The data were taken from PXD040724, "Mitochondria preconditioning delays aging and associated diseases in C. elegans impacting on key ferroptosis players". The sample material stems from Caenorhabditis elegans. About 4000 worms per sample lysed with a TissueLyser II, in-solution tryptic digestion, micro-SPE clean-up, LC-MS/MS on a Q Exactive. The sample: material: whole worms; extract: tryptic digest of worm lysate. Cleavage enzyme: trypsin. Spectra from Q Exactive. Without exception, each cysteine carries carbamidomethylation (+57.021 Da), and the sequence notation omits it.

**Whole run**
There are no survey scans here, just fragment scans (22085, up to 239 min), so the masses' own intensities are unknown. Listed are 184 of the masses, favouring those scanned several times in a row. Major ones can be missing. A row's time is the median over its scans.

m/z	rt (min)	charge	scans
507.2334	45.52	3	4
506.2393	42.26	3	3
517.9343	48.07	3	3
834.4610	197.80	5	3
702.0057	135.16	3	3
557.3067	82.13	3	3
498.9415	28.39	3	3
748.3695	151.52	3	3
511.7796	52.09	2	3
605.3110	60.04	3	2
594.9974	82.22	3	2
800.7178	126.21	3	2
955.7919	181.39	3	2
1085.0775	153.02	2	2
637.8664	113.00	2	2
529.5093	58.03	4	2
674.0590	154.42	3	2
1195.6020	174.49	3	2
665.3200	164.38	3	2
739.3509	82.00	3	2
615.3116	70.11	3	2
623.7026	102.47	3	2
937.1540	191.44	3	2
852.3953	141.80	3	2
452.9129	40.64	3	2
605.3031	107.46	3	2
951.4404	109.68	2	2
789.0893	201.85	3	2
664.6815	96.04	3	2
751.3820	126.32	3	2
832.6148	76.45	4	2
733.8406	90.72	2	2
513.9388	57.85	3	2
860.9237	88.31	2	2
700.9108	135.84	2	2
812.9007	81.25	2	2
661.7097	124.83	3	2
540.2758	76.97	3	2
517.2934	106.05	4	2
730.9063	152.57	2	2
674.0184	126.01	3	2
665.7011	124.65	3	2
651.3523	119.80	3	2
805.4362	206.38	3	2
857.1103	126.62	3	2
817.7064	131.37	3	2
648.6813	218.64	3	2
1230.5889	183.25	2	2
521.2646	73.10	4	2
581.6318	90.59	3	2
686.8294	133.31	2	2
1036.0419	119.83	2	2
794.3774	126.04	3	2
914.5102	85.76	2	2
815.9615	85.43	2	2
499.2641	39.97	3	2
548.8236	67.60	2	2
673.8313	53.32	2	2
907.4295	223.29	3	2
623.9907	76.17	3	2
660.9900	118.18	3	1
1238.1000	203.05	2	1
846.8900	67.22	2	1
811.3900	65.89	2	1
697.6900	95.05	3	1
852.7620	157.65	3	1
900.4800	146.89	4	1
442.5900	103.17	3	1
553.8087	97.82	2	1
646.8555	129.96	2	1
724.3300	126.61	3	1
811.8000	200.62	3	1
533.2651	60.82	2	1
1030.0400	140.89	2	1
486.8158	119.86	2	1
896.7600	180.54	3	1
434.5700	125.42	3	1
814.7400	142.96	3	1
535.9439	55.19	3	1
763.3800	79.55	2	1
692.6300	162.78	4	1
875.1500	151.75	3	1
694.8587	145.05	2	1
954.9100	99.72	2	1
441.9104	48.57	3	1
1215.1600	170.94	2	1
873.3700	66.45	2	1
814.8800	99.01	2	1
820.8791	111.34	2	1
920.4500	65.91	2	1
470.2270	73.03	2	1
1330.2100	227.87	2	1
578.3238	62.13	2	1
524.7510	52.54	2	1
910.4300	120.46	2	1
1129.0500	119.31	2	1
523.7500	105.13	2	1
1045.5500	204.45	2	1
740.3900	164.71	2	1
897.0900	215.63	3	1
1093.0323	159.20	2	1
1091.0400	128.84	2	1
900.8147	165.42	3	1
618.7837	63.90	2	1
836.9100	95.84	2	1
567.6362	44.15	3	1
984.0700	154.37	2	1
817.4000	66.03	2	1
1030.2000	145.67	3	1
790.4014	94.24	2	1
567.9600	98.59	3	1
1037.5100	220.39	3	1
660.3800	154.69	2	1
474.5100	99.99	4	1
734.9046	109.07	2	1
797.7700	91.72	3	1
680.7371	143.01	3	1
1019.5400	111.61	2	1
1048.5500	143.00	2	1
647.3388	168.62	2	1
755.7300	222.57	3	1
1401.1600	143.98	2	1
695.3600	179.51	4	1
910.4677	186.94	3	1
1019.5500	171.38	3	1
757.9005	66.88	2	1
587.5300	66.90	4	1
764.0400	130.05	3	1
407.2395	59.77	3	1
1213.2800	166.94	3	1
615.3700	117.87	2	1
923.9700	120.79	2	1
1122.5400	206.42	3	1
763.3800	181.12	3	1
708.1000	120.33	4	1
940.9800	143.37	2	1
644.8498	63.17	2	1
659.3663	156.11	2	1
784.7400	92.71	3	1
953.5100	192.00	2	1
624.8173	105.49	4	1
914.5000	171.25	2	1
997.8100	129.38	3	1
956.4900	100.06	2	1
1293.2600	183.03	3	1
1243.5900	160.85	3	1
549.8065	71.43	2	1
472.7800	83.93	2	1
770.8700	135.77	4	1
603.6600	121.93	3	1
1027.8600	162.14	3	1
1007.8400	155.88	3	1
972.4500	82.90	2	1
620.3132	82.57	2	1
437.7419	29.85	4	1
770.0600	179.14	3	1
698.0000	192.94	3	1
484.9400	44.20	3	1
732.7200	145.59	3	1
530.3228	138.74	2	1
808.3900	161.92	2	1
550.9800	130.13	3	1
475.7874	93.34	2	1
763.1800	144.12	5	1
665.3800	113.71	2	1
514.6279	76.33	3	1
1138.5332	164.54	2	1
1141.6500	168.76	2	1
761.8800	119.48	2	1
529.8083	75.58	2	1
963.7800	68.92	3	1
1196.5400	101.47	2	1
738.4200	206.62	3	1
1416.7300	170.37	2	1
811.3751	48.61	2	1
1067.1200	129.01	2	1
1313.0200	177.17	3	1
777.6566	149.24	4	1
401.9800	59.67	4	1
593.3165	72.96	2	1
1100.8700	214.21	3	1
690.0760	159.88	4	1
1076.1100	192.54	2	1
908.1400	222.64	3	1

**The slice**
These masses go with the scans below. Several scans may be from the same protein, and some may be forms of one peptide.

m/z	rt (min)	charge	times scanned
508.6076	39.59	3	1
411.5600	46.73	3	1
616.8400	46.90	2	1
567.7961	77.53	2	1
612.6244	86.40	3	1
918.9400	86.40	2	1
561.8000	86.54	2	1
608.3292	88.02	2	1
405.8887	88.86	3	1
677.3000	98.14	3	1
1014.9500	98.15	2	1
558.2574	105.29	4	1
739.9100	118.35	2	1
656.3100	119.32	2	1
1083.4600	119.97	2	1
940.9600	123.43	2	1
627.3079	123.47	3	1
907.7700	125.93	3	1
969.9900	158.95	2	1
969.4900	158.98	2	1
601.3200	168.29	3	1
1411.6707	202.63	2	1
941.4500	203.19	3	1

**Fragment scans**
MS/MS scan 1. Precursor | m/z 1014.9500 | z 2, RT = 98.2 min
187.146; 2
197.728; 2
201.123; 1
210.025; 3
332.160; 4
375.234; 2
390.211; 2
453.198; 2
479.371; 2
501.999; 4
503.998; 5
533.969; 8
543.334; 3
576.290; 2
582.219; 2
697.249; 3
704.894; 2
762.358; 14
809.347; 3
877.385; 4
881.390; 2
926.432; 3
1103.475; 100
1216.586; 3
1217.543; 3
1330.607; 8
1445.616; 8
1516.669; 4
Likeliest peptide: VSYYADNIPEDGEWNTR
Estimated probability: 0.99
From: Multidrug resistance-associated protein 5 (mrp-5, G5EE72)
Annotated peaks:
187.146; 2 unassigned
197.728; 2 unassigned
201.123; 1 unassigned
210.025; 3 unassigned
332.160; 4 b_3-H2O
375.234; 2 unassigned
390.211; 2 y_3
453.198; 2 unassigned
479.371; 2 unassigned
501.999; 4 unassigned
503.998; 5 unassigned
533.969; 8 unassigned
543.334; 3 unassigned
576.290; 2 y_4
582.219; 2 unassigned
697.249; 3 unassigned
704.894; 2 unassigned
762.358; 14 y_6
809.347; 3 unassigned
877.385; 4 y_7
881.390; 2 unassigned
926.432; 3 b_8
1103.475; 100 y_9
1216.586; 3 unassigned
1217.543; 3 unassigned
1330.607; 8 y_11
1445.616; 8 y_12
1516.669; 4 y_13

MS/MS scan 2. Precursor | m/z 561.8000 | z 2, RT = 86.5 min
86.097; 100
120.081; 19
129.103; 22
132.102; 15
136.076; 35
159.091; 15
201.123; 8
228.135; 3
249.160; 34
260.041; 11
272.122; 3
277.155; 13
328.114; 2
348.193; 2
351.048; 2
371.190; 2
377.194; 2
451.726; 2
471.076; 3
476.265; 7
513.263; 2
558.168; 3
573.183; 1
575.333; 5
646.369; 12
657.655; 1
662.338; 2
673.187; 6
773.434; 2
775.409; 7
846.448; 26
Likeliest peptide: YLAEAVVAMR
Estimated probability: 0.99
From: Multidrug resistance-associated protein 5 (mrp-5, G5EE72)
Annotated peaks:
86.097; 100 imm. L/I
120.081; 19 unassigned
129.103; 22 unassigned
132.102; 15 unassigned
136.076; 35 imm. Y
159.091; 15 unassigned
201.123; 8 unassigned
228.135; 3 unassigned
249.160; 34 a_2
260.041; 11 unassigned
272.122; 3 internal AEA
277.155; 13 b_2
328.114; 2 unassigned
348.193; 2 b_3
351.048; 2 unassigned
371.190; 2 internal AEAV
377.194; 2 y_3
451.726; 2 unassigned
471.076; 3 unassigned
476.265; 7 y_4
513.263; 2 unassigned
558.168; 3 unassigned
573.183; 1 unassigned
575.333; 5 y_5
646.369; 12 y_6
657.655; 1 unassigned
662.338; 2 unassigned
673.187; 6 unassigned
773.434; 2 unassigned
775.409; 7 y_7
846.448; 26 y_8

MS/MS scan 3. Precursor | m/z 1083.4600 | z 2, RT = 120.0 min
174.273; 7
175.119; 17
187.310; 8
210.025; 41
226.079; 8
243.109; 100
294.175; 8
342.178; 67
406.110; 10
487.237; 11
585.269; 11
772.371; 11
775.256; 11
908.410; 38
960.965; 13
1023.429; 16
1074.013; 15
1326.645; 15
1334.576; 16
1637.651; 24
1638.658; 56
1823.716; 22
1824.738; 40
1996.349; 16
Likeliest peptide: NQVWGCSFYDSCGLNMAR picked at isotope +1
Estimated probability: 0.90
From: Multidrug resistance-associated protein 5 (mrp-5, G5EE72)
Annotated peaks:
174.273; 7 unassigned
175.119; 17 y_1
187.310; 8 unassigned
210.025; 41 unassigned
226.079; 8 b_2-NH3
243.109; 100 b_2
294.175; 8 unassigned
342.178; 67 b_3
406.110; 10 unassigned
487.237; 11 unassigned
585.269; 11 b_5
772.371; 11 unassigned
775.256; 11 unassigned
908.410; 38 y_8
960.965; 13 unassigned
1023.429; 16 y_9
1074.013; 15 unassigned
1326.645; 15 unassigned
1334.576; 16 unassigned
1637.651; 24 y_14
1638.658; 56 y_14 isotope
1823.716; 22 y_15
1824.738; 40 unassigned
1996.349; 16 unassigned

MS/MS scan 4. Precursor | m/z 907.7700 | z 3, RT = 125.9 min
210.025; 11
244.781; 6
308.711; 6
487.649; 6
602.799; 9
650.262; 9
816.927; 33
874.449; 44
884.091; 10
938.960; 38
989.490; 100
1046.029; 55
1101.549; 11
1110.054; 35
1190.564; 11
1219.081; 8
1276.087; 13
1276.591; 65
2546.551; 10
Likeliest peptide: AVN(+0.98)GCQLTEDLTTLSVGDRTEVGER
Estimated probability: 0.75
Close rivals: AVNGCQ(+0.98)LTEDLTTLSVGDRTEVGER - 0.15
The doubt is over which residue is modified.
From: Multidrug resistance-associated protein 5 (mrp-5, G5EE72)
Annotated peaks (top candidate):
210.025; 11 unassigned
244.781; 6 unassigned
308.711; 6 unassigned
487.649; 6 unassigned
602.799; 9 y_11++
650.262; 9 unassigned
816.927; 33 y_15++
874.449; 44 y_16++
884.091; 10 y_24+++
938.960; 38 y_17++
989.490; 100 y_18++
1046.029; 55 y_19++
1101.549; 11 y_20-NH3++
1110.054; 35 y_20++
1190.564; 11 unassigned
1219.081; 8 unassigned
1276.087; 13 y_23++
1276.591; 65 unassigned
2546.551; 10 unassigned

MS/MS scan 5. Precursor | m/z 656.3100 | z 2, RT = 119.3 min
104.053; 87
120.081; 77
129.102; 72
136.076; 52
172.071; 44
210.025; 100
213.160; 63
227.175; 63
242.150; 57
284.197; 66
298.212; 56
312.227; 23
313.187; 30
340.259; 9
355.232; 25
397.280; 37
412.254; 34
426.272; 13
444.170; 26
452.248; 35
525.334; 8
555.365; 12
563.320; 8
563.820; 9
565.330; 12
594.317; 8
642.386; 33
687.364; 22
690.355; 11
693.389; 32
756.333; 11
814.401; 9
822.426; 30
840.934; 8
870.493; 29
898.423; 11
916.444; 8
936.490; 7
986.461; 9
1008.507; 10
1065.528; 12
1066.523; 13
Likeliest peptide: MN(+0.98)GWEQIFSAK
Estimated probability: 0.85
From: Multidrug resistance-associated protein 5 (mrp-5, G5EE72)
Annotated peaks:
104.053; 87 imm. M
120.081; 77 imm. F
129.102; 72 y_1-H2O
136.076; 52 unassigned
172.071; 44 unassigned
210.025; 100 unassigned
213.160; 63 unassigned
227.175; 63 unassigned
242.150; 57 unassigned
284.197; 66 unassigned
298.212; 56 unassigned
312.227; 23 unassigned
313.187; 30 unassigned
340.259; 9 unassigned
355.232; 25 unassigned
397.280; 37 unassigned
412.254; 34 unassigned
426.272; 13 unassigned
444.170; 26 unassigned
452.248; 35 y_4
525.334; 8 unassigned
555.365; 12 unassigned
563.320; 8 unassigned
563.820; 9 unassigned
565.330; 12 y_5
594.317; 8 unassigned
642.386; 33 unassigned
687.364; 22 unassigned
690.355; 11 unassigned
693.389; 32 y_6
756.333; 11 unassigned
814.401; 9 unassigned
822.426; 30 y_7
840.934; 8 unassigned
870.493; 29 unassigned
898.423; 11 unassigned
916.444; 8 unassigned
936.490; 7 unassigned
986.461; 9 unassigned
1008.507; 10 y_8
1065.528; 12 y_9
1066.523; 13 y_9 isotope

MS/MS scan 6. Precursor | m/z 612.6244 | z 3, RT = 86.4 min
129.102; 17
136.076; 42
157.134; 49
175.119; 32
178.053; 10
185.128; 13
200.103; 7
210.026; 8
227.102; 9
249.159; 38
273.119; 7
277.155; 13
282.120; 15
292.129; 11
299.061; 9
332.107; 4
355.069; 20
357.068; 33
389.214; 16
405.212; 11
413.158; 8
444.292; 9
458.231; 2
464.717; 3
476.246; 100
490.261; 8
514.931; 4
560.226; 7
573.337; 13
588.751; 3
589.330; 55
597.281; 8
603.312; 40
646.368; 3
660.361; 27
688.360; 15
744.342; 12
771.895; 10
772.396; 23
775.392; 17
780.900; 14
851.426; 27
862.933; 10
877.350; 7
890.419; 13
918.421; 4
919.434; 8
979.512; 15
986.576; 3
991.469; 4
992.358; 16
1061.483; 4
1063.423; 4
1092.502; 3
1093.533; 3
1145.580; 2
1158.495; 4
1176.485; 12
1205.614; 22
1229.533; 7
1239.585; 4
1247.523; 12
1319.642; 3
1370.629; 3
Likeliest peptide: AISGHMFTTDDALSVDR
Estimated probability: 0.99
From: Multidrug resistance-associated protein 5 (mrp-5, G5EE72)
Annotated peaks:
129.102; 17 unassigned
136.076; 42 unassigned
157.134; 49 a_2
175.119; 32 y_1
178.053; 10 unassigned
185.128; 13 b_2
200.103; 7 unassigned
210.026; 8 unassigned
227.102; 9 unassigned
249.159; 38 unassigned
273.119; 7 y_2-NH3
277.155; 13 unassigned
282.120; 15 internal SGH
292.129; 11 unassigned
299.061; 9 unassigned
332.107; 4 internal TDD
355.069; 20 unassigned
357.068; 33 unassigned
389.214; 16 y_3
405.212; 11 unassigned
413.158; 8 internal SGHM
444.292; 9 unassigned
458.231; 2 y_4-H2O
464.717; 3 b_9-H2O++
476.246; 100 y_4
490.261; 8 unassigned
514.931; 4 unassigned
560.226; 7 unassigned
573.337; 13 unassigned
588.751; 3 b_11++
589.330; 55 y_5
597.281; 8 b_6
603.312; 40 unassigned
646.368; 3 unassigned
660.361; 27 y_6
688.360; 15 unassigned
744.342; 12 b_7
771.895; 10 unassigned
772.396; 23 unassigned
775.392; 17 y_7
780.900; 14 unassigned
851.426; 27 unassigned
862.933; 10 unassigned
877.350; 7 unassigned
890.419; 13 y_8
918.421; 4 unassigned
919.434; 8 unassigned
979.512; 15 unassigned
986.576; 3 unassigned
991.469; 4 y_9
992.358; 16 unassigned
1061.483; 4 b_10
1063.423; 4 unassigned
1092.502; 3 y_10
1093.533; 3 unassigned
1145.580; 2 unassigned
1158.495; 4 b_11-H2O
1176.485; 12 b_11
1205.614; 22 unassigned
1229.533; 7 b_12-H2O
1239.585; 4 y_11
1247.523; 12 b_12
1319.642; 3 unassigned
1370.629; 3 y_12
Likely co-fragmented peptide: LYQLNPEKYDEAVVR, charge 3, m/z 612.99; its peaks: b_2 277.155, b_3 405.212, y_4 444.292, y_5 573.337, y_6 688.360, y_7 851.426, y_10 1205.614

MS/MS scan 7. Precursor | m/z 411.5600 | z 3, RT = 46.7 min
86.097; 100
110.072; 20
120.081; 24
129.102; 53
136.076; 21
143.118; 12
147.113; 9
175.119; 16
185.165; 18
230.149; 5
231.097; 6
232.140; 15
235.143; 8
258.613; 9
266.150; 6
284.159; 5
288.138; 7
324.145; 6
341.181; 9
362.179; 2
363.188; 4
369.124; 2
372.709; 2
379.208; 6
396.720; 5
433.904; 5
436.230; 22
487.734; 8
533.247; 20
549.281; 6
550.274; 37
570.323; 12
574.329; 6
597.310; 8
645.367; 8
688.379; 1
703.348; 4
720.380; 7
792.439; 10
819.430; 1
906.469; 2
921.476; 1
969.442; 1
Likeliest peptide: TKPSVGINGFGR
Estimated probability: 0.90
From: Glyceraldehyde-3-phosphate dehydrogenase 3 (gpd-3, P17330)
Annotated peaks:
86.097; 100 imm. L/I
110.072; 20 unassigned
120.081; 24 imm. F
129.102; 53 unassigned
136.076; 21 unassigned
143.118; 12 unassigned
147.113; 9 unassigned
175.119; 16 y_1
185.165; 18 unassigned
230.149; 5 b_2
231.097; 6 unassigned
232.140; 15 y_2
235.143; 8 unassigned
258.613; 9 unassigned
266.150; 6 internal PSV-H2O
284.159; 5 internal PSV
288.138; 7 unassigned
324.145; 6 unassigned
341.181; 9 internal PSVG
362.179; 2 y_3-NH3
363.188; 4 unassigned
369.124; 2 unassigned
372.709; 2 unassigned
379.208; 6 y_3
396.720; 5 unassigned
433.904; 5 unassigned
436.230; 22 y_4
487.734; 8 unassigned
533.247; 20 y_5-NH3
549.281; 6 unassigned
550.274; 37 y_5
570.323; 12 b_6
574.329; 6 unassigned
597.310; 8 unassigned
645.367; 8 unassigned
688.379; 1 unassigned
703.348; 4 y_7-NH3
720.380; 7 y_7
792.439; 10 unassigned
819.430; 1 unassigned
906.469; 2 y_9
921.476; 1 unassigned
969.442; 1 unassigned

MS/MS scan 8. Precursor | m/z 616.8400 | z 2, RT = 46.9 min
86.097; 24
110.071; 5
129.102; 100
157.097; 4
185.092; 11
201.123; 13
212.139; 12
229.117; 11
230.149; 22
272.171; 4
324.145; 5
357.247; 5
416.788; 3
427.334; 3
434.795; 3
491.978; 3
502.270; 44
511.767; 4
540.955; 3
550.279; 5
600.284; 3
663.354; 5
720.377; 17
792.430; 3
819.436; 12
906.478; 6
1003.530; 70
Same neutral mass as scan 7, at another charge and at about the same time. Shared peaks include scan 7's b_2, y_5, y_7 and y_9.
Likeliest peptide: TKPSVGINGFGR
Estimated probability: 0.99
From: Glyceraldehyde-3-phosphate dehydrogenase 3 (gpd-3, P17330)
Annotated peaks:
86.097; 24 imm. L/I
110.071; 5 unassigned
129.102; 100 internal VG-CO
157.097; 4 internal VG
185.092; 11 internal PS
201.123; 13 unassigned
212.139; 12 b_2-H2O
229.117; 11 unassigned
230.149; 22 b_2
272.171; 4 unassigned
324.145; 5 unassigned
357.247; 5 unassigned
416.788; 3 unassigned
427.334; 3 unassigned
434.795; 3 unassigned
491.978; 3 unassigned
502.270; 44 y_10++
511.767; 4 unassigned
540.955; 3 unassigned
550.279; 5 y_5
600.284; 3 unassigned
663.354; 5 y_6
720.377; 17 y_7
792.430; 3 unassigned
819.436; 12 y_8
906.478; 6 y_9
1003.530; 70 y_10

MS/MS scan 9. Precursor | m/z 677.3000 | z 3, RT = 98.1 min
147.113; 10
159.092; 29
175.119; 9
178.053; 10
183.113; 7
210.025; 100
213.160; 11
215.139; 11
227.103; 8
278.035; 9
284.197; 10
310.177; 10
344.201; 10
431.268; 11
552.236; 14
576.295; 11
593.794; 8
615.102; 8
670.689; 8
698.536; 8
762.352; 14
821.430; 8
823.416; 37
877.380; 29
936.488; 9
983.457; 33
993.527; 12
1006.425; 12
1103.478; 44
Likeliest peptide: VSYYADNIPEDGEWNTR picked at isotope +1
Estimated probability: 0.55
Close rivals: VSYYADN(+0.98)IPEDGEWNTR - 0.30
Deamidation and a 13C precursor both add about 1 Da.
From: Multidrug resistance-associated protein 5 (mrp-5, G5EE72)
Annotated peaks (top candidate):
147.113; 10 unassigned
159.092; 29 imm. W
175.119; 9 y_1
178.053; 10 unassigned
183.113; 7 unassigned
210.025; 100 unassigned
213.160; 11 unassigned
215.139; 11 unassigned
227.103; 8 unassigned
278.035; 9 unassigned
284.197; 10 unassigned
310.177; 10 unassigned
344.201; 10 unassigned
431.268; 11 unassigned
552.236; 14 y_9++
576.295; 11 y_4
593.794; 8 unassigned
615.102; 8 unassigned
670.689; 8 unassigned
698.536; 8 unassigned
762.352; 14 y_6
821.430; 8 unassigned
823.416; 37 unassigned
877.380; 29 y_7
936.488; 9 unassigned
983.457; 33 unassigned
993.527; 12 unassigned
1006.425; 12 y_8
1103.478; 44 y_9

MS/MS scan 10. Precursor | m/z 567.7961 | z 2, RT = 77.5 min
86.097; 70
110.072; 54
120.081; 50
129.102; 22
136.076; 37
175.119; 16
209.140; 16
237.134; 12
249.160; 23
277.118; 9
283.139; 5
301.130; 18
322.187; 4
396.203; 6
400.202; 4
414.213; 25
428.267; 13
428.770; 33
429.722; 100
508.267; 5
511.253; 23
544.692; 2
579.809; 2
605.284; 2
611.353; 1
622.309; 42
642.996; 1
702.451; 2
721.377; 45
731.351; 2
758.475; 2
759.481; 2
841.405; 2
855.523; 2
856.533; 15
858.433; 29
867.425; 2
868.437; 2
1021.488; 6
Likeliest peptide: IYHVNWFR
Estimated probability: 0.99
From: Phosphoenolpyruvate carboxykinase [GTP] (pck-2, O02286)
Annotated peaks:
86.097; 70 imm. L/I
110.072; 54 imm. H
120.081; 50 imm. F
129.102; 22 unassigned
136.076; 37 imm. Y
175.119; 16 y_1
209.140; 16 internal HV-CO
237.134; 12 internal HV
249.160; 23 a_2
277.118; 9 unassigned
283.139; 5 unassigned
301.130; 18 internal YH
322.187; 4 y_2
396.203; 6 b_3-H2O
400.202; 4 unassigned
414.213; 25 b_3
428.267; 13 unassigned
428.770; 33 unassigned
429.722; 100 y_6++
508.267; 5 y_3
511.253; 23 y_7++
544.692; 2 unassigned
579.809; 2 unassigned
605.284; 2 y_4-NH3
611.353; 1 unassigned
622.309; 42 y_4
642.996; 1 unassigned
702.451; 2 unassigned
721.377; 45 y_5
731.351; 2 unassigned
758.475; 2 unassigned
759.481; 2 unassigned
841.405; 2 y_6-NH3
855.523; 2 unassigned
856.533; 15 unassigned
858.433; 29 y_6
867.425; 2 unassigned
868.437; 2 unassigned
1021.488; 6 unassigned

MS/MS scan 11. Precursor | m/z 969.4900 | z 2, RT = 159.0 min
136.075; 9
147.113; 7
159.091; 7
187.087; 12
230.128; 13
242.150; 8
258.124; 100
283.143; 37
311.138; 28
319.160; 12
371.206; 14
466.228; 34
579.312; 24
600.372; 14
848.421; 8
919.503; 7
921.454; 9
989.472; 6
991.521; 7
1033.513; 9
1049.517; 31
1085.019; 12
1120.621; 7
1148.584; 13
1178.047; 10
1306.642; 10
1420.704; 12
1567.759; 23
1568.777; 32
Likeliest peptide: AWIFNGTVQDNILFGDK
Estimated probability: 0.99
From: Multidrug resistance-associated protein 5 (mrp-5, G5EE72)
Annotated peaks:
136.075; 9 unassigned
147.113; 7 y_1
159.091; 7 imm. W
187.087; 12 unassigned
230.128; 13 a_2
242.150; 8 unassigned
258.124; 100 b_2
283.143; 37 unassigned
311.138; 28 unassigned
319.160; 12 y_3
371.206; 14 b_3
466.228; 34 y_4
579.312; 24 y_5
600.372; 14 unassigned
848.421; 8 unassigned
919.503; 7 unassigned
921.454; 9 y_8
989.472; 6 unassigned
991.521; 7 unassigned
1033.513; 9 unassigned
1049.517; 31 y_9
1085.019; 12 unassigned
1120.621; 7 unassigned
1148.584; 13 y_10
1178.047; 10 unassigned
1306.642; 10 y_12
1420.704; 12 y_13
1567.759; 23 y_14
1568.777; 32 unassigned

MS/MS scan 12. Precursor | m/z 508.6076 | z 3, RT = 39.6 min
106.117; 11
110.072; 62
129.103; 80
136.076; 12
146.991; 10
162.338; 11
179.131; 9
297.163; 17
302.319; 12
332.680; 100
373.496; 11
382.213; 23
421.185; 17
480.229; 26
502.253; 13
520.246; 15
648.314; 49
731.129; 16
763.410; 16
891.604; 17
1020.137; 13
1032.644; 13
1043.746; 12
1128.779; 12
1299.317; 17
Likeliest peptide: RGEHIAVIGAVGCGK
Estimated probability: 0.99
From: Multidrug resistance-associated protein 5 (mrp-5, G5EE72)
Annotated peaks:
106.117; 11 unassigned
110.072; 62 imm. H
129.103; 80 y_1-H2O
136.076; 12 unassigned
146.991; 10 unassigned
162.338; 11 unassigned
179.131; 9 unassigned
297.163; 17 b_5++
302.319; 12 unassigned
332.680; 100 b_6++
373.496; 11 unassigned
382.213; 23 b_7++
421.185; 17 y_4
480.229; 26 b_4
502.253; 13 unassigned
520.246; 15 y_5
648.314; 49 y_7
731.129; 16 unassigned
763.410; 16 b_7
891.604; 17 unassigned
1020.137; 13 unassigned
1032.644; 13 unassigned
1043.746; 12 unassigned
1128.779; 12 unassigned
1299.317; 17 unassigned

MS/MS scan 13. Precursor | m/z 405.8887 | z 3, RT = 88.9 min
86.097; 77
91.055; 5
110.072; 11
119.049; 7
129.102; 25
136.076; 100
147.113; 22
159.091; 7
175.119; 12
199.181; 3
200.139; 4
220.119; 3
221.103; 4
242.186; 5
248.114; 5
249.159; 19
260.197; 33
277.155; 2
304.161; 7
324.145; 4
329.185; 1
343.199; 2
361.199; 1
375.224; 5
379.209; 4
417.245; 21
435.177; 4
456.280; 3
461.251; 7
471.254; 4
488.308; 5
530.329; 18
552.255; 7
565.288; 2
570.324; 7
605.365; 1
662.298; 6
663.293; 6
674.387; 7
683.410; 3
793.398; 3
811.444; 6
Likeliest peptide: YLQHWLDLK
Estimated probability: 0.99
From: Phosphoenolpyruvate carboxykinase [GTP] (pck-2, O02286)
Annotated peaks:
86.097; 77 imm. L/I
91.055; 5 unassigned
110.072; 11 imm. H
119.049; 7 unassigned
129.102; 25 y_1-H2O
136.076; 100 imm. Y
147.113; 22 y_1
159.091; 7 imm. W
175.119; 12 unassigned
199.181; 3 unassigned
200.139; 4 unassigned
220.119; 3 unassigned
221.103; 4 unassigned
242.186; 5 y_2-H2O
248.114; 5 unassigned
249.159; 19 a_2
260.197; 33 y_2
277.155; 2 b_2
304.161; 7 unassigned
324.145; 4 internal HW
329.185; 1 y_5-NH3++
343.199; 2 unassigned
361.199; 1 unassigned
375.224; 5 y_3
379.209; 4 internal LQH
417.245; 21 unassigned
435.177; 4 unassigned
456.280; 3 unassigned
461.251; 7 y_7-H2O++
471.254; 4 unassigned
488.308; 5 y_4
530.329; 18 unassigned
552.255; 7 internal HWLD
565.288; 2 internal LQHW
570.324; 7 unassigned
605.365; 1 unassigned
662.298; 6 unassigned
663.293; 6 unassigned
674.387; 7 y_5
683.410; 3 unassigned
793.398; 3 unassigned
811.444; 6 y_6

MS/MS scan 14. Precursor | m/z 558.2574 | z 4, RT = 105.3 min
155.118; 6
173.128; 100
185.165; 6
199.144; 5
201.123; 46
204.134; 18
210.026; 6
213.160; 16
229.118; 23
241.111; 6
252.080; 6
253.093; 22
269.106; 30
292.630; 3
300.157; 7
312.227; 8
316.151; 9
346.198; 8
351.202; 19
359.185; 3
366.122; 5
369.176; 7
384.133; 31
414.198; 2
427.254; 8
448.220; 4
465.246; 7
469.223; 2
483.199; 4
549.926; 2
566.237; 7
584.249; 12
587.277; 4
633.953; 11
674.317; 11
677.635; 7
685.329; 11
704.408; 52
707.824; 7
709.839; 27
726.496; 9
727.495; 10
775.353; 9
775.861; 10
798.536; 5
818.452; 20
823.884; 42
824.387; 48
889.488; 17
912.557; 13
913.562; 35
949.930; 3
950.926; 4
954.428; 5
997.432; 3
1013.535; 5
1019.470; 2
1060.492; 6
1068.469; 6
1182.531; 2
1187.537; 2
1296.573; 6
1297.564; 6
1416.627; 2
Likeliest peptide: TVMHDPMAMRPFMGYNFGK
Estimated probability: 0.99
From: Phosphoenolpyruvate carboxykinase [GTP] (pck-2, O02286)
Annotated peaks:
155.118; 6 unassigned
173.128; 100 a_2
185.165; 6 unassigned
199.144; 5 unassigned
201.123; 46 b_2
204.134; 18 y_2
210.026; 6 unassigned
213.160; 16 unassigned
229.118; 23 unassigned
241.111; 6 unassigned
252.080; 6 unassigned
253.093; 22 unassigned
269.106; 30 unassigned
292.630; 3 b_5++
300.157; 7 unassigned
312.227; 8 unassigned
316.151; 9 unassigned
346.198; 8 unassigned
351.202; 19 y_3
359.185; 3 internal AMR
366.122; 5 unassigned
369.176; 7 unassigned
384.133; 31 internal MHD
414.198; 2 unassigned
427.254; 8 unassigned
448.220; 4 y_4-NH3
465.246; 7 y_4
469.223; 2 b_4
483.199; 4 internal VMHD
549.926; 2 unassigned
566.237; 7 b_5-H2O
584.249; 12 b_5
587.277; 4 internal PMAMR
633.953; 11 unassigned
674.317; 11 y_11++
677.635; 7 unassigned
685.329; 11 y_6
704.408; 52 unassigned
707.824; 7 b_12++
709.839; 27 y_12++
726.496; 9 unassigned
727.495; 10 unassigned
775.353; 9 y_13++
775.861; 10 y_13++ isotope
798.536; 5 unassigned
818.452; 20 unassigned
823.884; 42 y_14++
824.387; 48 y_14++ isotope
889.488; 17 unassigned
912.557; 13 unassigned
913.562; 35 unassigned
949.930; 3 y_16++
950.926; 4 unassigned
954.428; 5 unassigned
997.432; 3 unassigned
1013.535; 5 unassigned
1019.470; 2 unassigned
1060.492; 6 y_9
1068.469; 6 unassigned
1182.531; 2 unassigned
1187.537; 2 unassigned
1296.573; 6 unassigned
1297.564; 6 unassigned
1416.627; 2 unassigned

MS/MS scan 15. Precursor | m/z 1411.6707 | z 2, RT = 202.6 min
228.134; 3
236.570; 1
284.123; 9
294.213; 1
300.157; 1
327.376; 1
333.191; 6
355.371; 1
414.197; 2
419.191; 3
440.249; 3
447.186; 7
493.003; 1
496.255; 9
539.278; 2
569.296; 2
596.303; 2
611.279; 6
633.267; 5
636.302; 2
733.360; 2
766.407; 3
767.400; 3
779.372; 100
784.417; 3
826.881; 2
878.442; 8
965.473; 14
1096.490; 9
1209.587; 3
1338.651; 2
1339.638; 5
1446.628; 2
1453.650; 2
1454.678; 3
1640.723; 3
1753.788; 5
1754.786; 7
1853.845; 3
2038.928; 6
Likeliest peptide: GSINLEGLGEVNWDELMSVPADYWK
Estimated probability: 0.99
From: Phosphoenolpyruvate carboxykinase [GTP] (pck-2, O02286)
Annotated peaks:
228.134; 3 internal IN
236.570; 1 unassigned
284.123; 9 internal PAD
294.213; 1 unassigned
300.157; 1 internal LEG
327.376; 1 unassigned
333.191; 6 y_2
355.371; 1 unassigned
414.197; 2 internal NLEG
419.191; 3 unassigned
440.249; 3 unassigned
447.186; 7 internal PADY
493.003; 1 unassigned
496.255; 9 y_3
539.278; 2 unassigned
569.296; 2 unassigned
596.303; 2 b_6-H2O
611.279; 6 y_4
633.267; 5 internal PADYW
636.302; 2 unassigned
733.360; 2 unassigned
766.407; 3 b_8-H2O
767.400; 3 b_8-NH3
779.372; 100 y_6
784.417; 3 b_8
826.881; 2 unassigned
878.442; 8 y_7
965.473; 14 y_8
1096.490; 9 y_19-NH3++
1209.587; 3 y_10
1338.651; 2 y_11
1339.638; 5 y_23++
1446.628; 2 unassigned
1453.650; 2 y_12
1454.678; 3 unassigned
1640.723; 3 unassigned
1753.788; 5 y_14
1754.786; 7 y_14 isotope
1853.845; 3 unassigned
2038.928; 6 y_17

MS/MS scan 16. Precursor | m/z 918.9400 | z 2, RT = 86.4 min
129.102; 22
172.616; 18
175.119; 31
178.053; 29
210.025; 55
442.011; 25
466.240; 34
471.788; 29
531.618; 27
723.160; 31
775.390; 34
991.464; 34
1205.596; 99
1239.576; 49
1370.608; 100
Likeliest peptide: AISGHMFTTDDALSVDR picked at isotope +1
Estimated probability: 0.90
From: Multidrug resistance-associated protein 5 (mrp-5, G5EE72)
Annotated peaks:
129.102; 22 unassigned
172.616; 18 unassigned
175.119; 31 y_1
178.053; 29 unassigned
210.025; 55 unassigned
442.011; 25 unassigned
466.240; 34 b_5
471.788; 29 unassigned
531.618; 27 unassigned
723.160; 31 unassigned
775.390; 34 y_7
991.464; 34 y_9
1205.596; 99 unassigned
1239.576; 49 y_11
1370.608; 100 y_12

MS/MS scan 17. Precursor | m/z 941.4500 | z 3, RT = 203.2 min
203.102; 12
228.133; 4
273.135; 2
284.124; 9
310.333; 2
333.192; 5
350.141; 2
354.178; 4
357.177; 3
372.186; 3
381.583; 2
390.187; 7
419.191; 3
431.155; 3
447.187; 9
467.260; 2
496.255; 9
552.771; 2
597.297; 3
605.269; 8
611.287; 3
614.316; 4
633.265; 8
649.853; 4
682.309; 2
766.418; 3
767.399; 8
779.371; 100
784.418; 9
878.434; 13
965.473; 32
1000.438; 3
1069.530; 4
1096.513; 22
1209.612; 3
The same neutral mass as scan 15, at another charge. Recurring here: scan 15's b_8, y_2, y_3, y_4, y_6, y_7, y_8 and y_10.
Likeliest peptide: GSINLEGLGEVNWDELMSVPADYWK
Estimated probability: 0.99
From: Phosphoenolpyruvate carboxykinase [GTP] (pck-2, O02286)
Annotated peaks:
203.102; 12 unassigned
228.133; 4 internal IN
273.135; 2 unassigned
284.124; 9 internal PAD
310.333; 2 unassigned
333.192; 5 y_2
350.141; 2 unassigned
354.178; 4 b_4-H2O
357.177; 3 internal NLE
372.186; 3 b_4
381.583; 2 unassigned
390.187; 7 y_6++
419.191; 3 unassigned
431.155; 3 internal WDE
447.187; 9 internal PADY
467.260; 2 b_5-H2O
496.255; 9 y_3
552.771; 2 unassigned
597.297; 3 b_6-NH3
605.269; 8 unassigned
611.287; 3 y_4
614.316; 4 b_6
633.265; 8 internal PADYW
649.853; 4 unassigned
682.309; 2 y_5
766.418; 3 b_8-H2O
767.399; 8 b_8-NH3
779.371; 100 y_6
784.418; 9 b_8
878.434; 13 y_7
965.473; 32 y_8
1000.438; 3 unassigned
1069.530; 4 unassigned
1096.513; 22 y_9
1209.612; 3 y_10

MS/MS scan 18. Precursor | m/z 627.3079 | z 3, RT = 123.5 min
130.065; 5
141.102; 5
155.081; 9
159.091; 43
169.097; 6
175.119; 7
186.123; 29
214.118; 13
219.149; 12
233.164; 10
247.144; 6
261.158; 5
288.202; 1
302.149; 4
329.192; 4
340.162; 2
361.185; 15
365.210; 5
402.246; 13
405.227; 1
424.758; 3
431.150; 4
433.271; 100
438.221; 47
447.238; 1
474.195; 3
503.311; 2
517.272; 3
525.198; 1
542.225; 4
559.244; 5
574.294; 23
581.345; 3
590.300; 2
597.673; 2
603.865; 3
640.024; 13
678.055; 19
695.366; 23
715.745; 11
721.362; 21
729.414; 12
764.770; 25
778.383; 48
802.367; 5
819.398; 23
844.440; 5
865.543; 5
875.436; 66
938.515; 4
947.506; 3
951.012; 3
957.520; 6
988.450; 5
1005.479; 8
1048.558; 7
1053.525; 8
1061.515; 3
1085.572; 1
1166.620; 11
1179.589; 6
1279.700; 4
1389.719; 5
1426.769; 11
Likeliest peptide: DSNNKFLWPGFGDNIR
Estimated probability: 0.99
From: Phosphoenolpyruvate carboxykinase [GTP] (pck-2, O02286)
Annotated peaks:
130.065; 5 unassigned
141.102; 5 unassigned
155.081; 9 internal PG
159.091; 43 imm. W
169.097; 6 unassigned
175.119; 7 y_1
186.123; 29 unassigned
214.118; 13 unassigned
219.149; 12 unassigned
233.164; 10 internal FL-CO
247.144; 6 unassigned
261.158; 5 internal FL
288.202; 1 y_2
302.149; 4 internal PGF
329.192; 4 unassigned
340.162; 2 unassigned
361.185; 15 y_6++
365.210; 5 unassigned
402.246; 13 y_3
405.227; 1 unassigned
424.758; 3 unassigned
431.150; 4 b_4
433.271; 100 unassigned
438.221; 47 y_8++
447.238; 1 internal FLW
474.195; 3 internal PGFGD
503.311; 2 unassigned
517.272; 3 y_4
525.198; 1 unassigned
542.225; 4 b_5-NH3
559.244; 5 b_5
574.294; 23 y_5
581.345; 3 unassigned
590.300; 2 unassigned
597.673; 2 unassigned
603.865; 3 unassigned
640.024; 13 unassigned
678.055; 19 unassigned
695.366; 23 unassigned
715.745; 11 unassigned
721.362; 21 y_6
729.414; 12 unassigned
764.770; 25 unassigned
778.383; 48 y_7
802.367; 5 b_7-NH3
819.398; 23 b_7
844.440; 5 unassigned
865.543; 5 unassigned
875.436; 66 y_8
938.515; 4 unassigned
947.506; 3 unassigned
951.012; 3 unassigned
957.520; 6 unassigned
988.450; 5 b_8-NH3
1005.479; 8 b_8
1048.558; 7 unassigned
1053.525; 8 unassigned
1061.515; 3 y_9
1085.572; 1 unassigned
1166.620; 11 unassigned
1179.589; 6 unassigned
1279.700; 4 unassigned
1389.719; 5 unassigned
1426.769; 11 unassigned

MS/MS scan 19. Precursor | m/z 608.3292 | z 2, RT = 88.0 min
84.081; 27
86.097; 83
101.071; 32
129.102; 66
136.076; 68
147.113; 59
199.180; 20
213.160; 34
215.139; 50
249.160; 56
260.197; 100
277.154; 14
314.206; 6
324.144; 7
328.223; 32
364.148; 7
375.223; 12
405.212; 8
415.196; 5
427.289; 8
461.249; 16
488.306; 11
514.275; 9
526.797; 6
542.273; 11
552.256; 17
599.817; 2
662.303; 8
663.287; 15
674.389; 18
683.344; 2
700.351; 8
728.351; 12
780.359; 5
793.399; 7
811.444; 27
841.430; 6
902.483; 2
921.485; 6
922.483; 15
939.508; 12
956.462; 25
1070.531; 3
Same neutral mass as scan 13, at another charge. The peaks in common include that scan's b_2, y_1, y_2, y_3, y_4, y_5 and y_6.
Likeliest peptide: YLQHWLDLK
Estimated probability: 0.99
From: Phosphoenolpyruvate carboxykinase [GTP] (pck-2, O02286)
Annotated peaks:
84.081; 27 imm. K-NH3
86.097; 83 imm. L/I
101.071; 32 imm. Q
129.102; 66 y_1-H2O
136.076; 68 imm. Y
147.113; 59 y_1
199.180; 20 unassigned
213.160; 34 unassigned
215.139; 50 unassigned
249.160; 56 a_2
260.197; 100 y_2
277.154; 14 b_2
314.206; 6 unassigned
324.144; 7 internal HW
328.223; 32 unassigned
364.148; 7 unassigned
375.223; 12 y_3
405.212; 8 b_3
415.196; 5 internal WLD
427.289; 8 unassigned
461.249; 16 y_7-H2O++
488.306; 11 y_4
514.275; 9 a_4
526.797; 6 y_8++
542.273; 11 b_4
552.256; 17 internal HWLD
599.817; 2 p-NH3++
662.303; 8 unassigned
663.287; 15 unassigned
674.389; 18 y_5
683.344; 2 unassigned
700.351; 8 a_5
728.351; 12 b_5
780.359; 5 unassigned
793.399; 7 unassigned
811.444; 27 y_6
841.430; 6 b_6
902.483; 2 unassigned
921.485; 6 y_7-H2O
922.483; 15 y_7-NH3
939.508; 12 y_7
956.462; 25 b_7
1070.531; 3 unassigned

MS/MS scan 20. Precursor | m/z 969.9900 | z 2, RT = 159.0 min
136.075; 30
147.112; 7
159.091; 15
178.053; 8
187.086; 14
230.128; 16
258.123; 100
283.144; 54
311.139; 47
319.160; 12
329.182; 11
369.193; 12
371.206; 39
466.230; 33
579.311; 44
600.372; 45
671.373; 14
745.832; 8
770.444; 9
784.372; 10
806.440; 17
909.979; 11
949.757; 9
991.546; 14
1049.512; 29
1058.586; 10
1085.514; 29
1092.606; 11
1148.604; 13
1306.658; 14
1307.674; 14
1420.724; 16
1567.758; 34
Likeliest peptide: AWIFNGTVQDNILFGDK picked at isotope +1
Estimated probability: 0.98
From: Multidrug resistance-associated protein 5 (mrp-5, G5EE72)
Annotated peaks:
136.075; 30 unassigned
147.112; 7 y_1
159.091; 15 imm. W
178.053; 8 unassigned
187.086; 14 unassigned
230.128; 16 a_2
258.123; 100 b_2
283.144; 54 unassigned
311.139; 47 unassigned
319.160; 12 y_3
329.182; 11 internal TVQ
369.193; 12 unassigned
371.206; 39 b_3
466.230; 33 y_4
579.311; 44 y_5
600.372; 45 unassigned
671.373; 14 unassigned
745.832; 8 unassigned
770.444; 9 unassigned
784.372; 10 unassigned
806.440; 17 y_7
909.979; 11 unassigned
949.757; 9 unassigned
991.546; 14 unassigned
1049.512; 29 y_9
1058.586; 10 unassigned
1085.514; 29 unassigned
1092.606; 11 unassigned
1148.604; 13 y_10
1306.658; 14 y_12
1307.674; 14 unassigned
1420.724; 16 unassigned
1567.758; 34 y_14

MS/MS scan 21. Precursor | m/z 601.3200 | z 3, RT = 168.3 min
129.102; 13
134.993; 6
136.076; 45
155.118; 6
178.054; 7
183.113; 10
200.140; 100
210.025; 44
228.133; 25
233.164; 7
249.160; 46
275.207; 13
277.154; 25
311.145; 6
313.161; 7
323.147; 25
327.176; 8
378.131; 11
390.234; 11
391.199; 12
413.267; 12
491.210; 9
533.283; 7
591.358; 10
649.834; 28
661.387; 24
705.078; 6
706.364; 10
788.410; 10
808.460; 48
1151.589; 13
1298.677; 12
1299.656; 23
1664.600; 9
Likeliest peptide: NLYLFDDIFASLDKK
Estimated probability: 0.99
From: Multidrug resistance-associated protein 5 (mrp-5, G5EE72)
Annotated peaks:
129.102; 13 y_1-H2O
134.993; 6 unassigned
136.076; 45 imm. Y
155.118; 6 unassigned
178.054; 7 unassigned
183.113; 10 unassigned
200.140; 100 a_2
210.025; 44 unassigned
228.133; 25 b_2
233.164; 7 unassigned
249.160; 46 internal LY-CO
275.207; 13 y_2
277.154; 25 internal LY
311.145; 6 unassigned
313.161; 7 unassigned
323.147; 25 unassigned
327.176; 8 unassigned
378.131; 11 internal FDD
390.234; 11 y_3
391.199; 12 b_3
413.267; 12 unassigned
491.210; 9 internal LFDD
533.283; 7 unassigned
591.358; 10 unassigned
649.834; 28 y_11++
661.387; 24 y_6
705.078; 6 unassigned
706.364; 10 y_12++
788.410; 10 unassigned
808.460; 48 y_7
1151.589; 13 y_10
1298.677; 12 y_11
1299.656; 23 unassigned
1664.600; 9 unassigned

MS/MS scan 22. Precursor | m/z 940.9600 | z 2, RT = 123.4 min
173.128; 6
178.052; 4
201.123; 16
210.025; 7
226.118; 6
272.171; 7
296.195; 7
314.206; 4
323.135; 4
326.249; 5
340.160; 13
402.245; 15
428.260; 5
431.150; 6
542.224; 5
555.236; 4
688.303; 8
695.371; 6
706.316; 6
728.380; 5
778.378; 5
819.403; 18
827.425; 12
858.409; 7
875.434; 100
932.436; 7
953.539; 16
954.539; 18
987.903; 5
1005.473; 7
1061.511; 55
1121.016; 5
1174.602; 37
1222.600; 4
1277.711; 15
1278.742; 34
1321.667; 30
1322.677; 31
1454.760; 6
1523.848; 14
Likeliest peptide: DSNNKFLWPGFGDNIR picked at isotope +1
Estimated probability: 0.90
From: Phosphoenolpyruvate carboxykinase [GTP] (pck-2, O02286)
Annotated peaks:
173.128; 6 unassigned
178.052; 4 unassigned
201.123; 16 unassigned
210.025; 7 unassigned
226.118; 6 unassigned
272.171; 7 unassigned
296.195; 7 unassigned
314.206; 4 unassigned
323.135; 4 unassigned
326.249; 5 unassigned
340.160; 13 unassigned
402.245; 15 y_3
428.260; 5 unassigned
431.150; 6 b_4
542.224; 5 b_5-NH3
555.236; 4 unassigned
688.303; 8 b_6-H2O
695.371; 6 unassigned
706.316; 6 b_6
728.380; 5 unassigned
778.378; 5 y_7
819.403; 18 b_7
827.425; 12 unassigned
858.409; 7 y_8-NH3
875.434; 100 y_8
932.436; 7 unassigned
953.539; 16 unassigned
954.539; 18 unassigned
987.903; 5 unassigned
1005.473; 7 b_8
1061.511; 55 y_9
1121.016; 5 unassigned
1174.602; 37 y_10
1222.600; 4 unassigned
1277.711; 15 unassigned
1278.742; 34 unassigned
1321.667; 30 y_11
1322.677; 31 y_11 isotope
1454.760; 6 unassigned
1523.848; 14 unassigned

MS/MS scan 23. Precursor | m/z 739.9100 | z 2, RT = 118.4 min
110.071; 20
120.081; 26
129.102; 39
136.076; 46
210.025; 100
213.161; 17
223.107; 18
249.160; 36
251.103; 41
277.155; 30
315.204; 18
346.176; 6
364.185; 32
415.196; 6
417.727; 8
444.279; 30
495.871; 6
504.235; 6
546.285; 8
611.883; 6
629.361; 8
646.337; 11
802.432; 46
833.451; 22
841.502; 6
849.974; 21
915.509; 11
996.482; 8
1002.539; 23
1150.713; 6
Likeliest peptide: SYLLSLGVSDPVTK
Estimated probability: 0.99
From: Vacuolar protein-sorting-associated protein 36 (vps-36, Q19519)
Annotated peaks:
110.071; 20 unassigned
120.081; 26 unassigned
129.102; 39 y_1-H2O
136.076; 46 imm. Y
210.025; 100 unassigned
213.161; 17 unassigned
223.107; 18 a_2
249.160; 36 internal YL-CO
251.103; 41 b_2
277.155; 30 internal YL
315.204; 18 unassigned
346.176; 6 b_3-H2O
364.185; 32 b_3
415.196; 6 unassigned
417.727; 8 unassigned
444.279; 30 y_4
495.871; 6 unassigned
504.235; 6 unassigned
546.285; 8 b_5-H2O
611.883; 6 unassigned
629.361; 8 unassigned
646.337; 11 y_6
802.432; 46 y_8
833.451; 22 unassigned
841.502; 6 unassigned
849.974; 21 unassigned
915.509; 11 y_9
996.482; 8 unassigned
1002.539; 23 y_10
1150.713; 6 unassigned

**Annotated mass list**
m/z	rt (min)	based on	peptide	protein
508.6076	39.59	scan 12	RGEHIAVIGAVGCGK	mrp-5
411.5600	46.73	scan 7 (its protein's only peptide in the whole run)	TKPSVGINGFGR	gpd-3 (rests on one peptide)
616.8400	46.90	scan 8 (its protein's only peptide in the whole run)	TKPSVGINGFGR	gpd-3 (rests on one peptide)
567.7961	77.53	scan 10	IYHVNWFR	pck-2
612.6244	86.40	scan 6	AISGHMFTTDDALSVDR	mrp-5
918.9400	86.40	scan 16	AISGHMFTTDDALSVDR picked at isotope +1	mrp-5
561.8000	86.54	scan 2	YLAEAVVAMR	mrp-5
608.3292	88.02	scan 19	YLQHWLDLK	pck-2
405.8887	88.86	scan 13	YLQHWLDLK	pck-2
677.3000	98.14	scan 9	VSYYADNIPEDGEWNTR picked at isotope +1 (uncertain)	mrp-5
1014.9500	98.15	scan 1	VSYYADNIPEDGEWNTR	mrp-5
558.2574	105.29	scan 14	TVMHDPMAMRPFMGYNFGK	pck-2
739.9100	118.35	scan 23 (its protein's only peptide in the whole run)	SYLLSLGVSDPVTK	vps-36 (rests on one peptide)
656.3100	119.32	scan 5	MN(+0.98)GWEQIFSAK	mrp-5
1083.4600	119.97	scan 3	NQVWGCSFYDSCGLNMAR picked at isotope +1	mrp-5
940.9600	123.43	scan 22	DSNNKFLWPGFGDNIR picked at isotope +1	pck-2
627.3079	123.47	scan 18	DSNNKFLWPGFGDNIR	pck-2
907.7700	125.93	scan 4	AVN(+0.98)GCQLTEDLTTLSVGDRTEVGER (site uncertain)	mrp-5
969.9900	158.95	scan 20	AWIFNGTVQDNILFGDK picked at isotope +1	mrp-5
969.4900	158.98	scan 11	AWIFNGTVQDNILFGDK	mrp-5
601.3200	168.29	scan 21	NLYLFDDIFASLDKK	mrp-5
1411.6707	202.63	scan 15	GSINLEGLGEVNWDELMSVPADYWK	pck-2
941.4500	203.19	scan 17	GSINLEGLGEVNWDELMSVPADYWK	pck-2

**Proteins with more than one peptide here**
- Scans 1, 2, 3, 4, 5, 6, 9, 11, 12, 16, 20 and 21: 9 peptides of Multidrug resistance-associated protein 5 (mrp-5, G5EE72). These scans cover residues 99-116, 343-353, 429-438, 510-524, 530-546, 556-572, 581-605, 628-642 and 1086-1102 of its 1427 residues.
- Scans 10, 13, 14, 15, 17, 18, 19 and 22: 5 peptides of Phosphoenolpyruvate carboxykinase [GTP] (pck-2, O02286). These scans cover residues 506-533, 542-549, 551-566 and 594-618 of its 654 residues.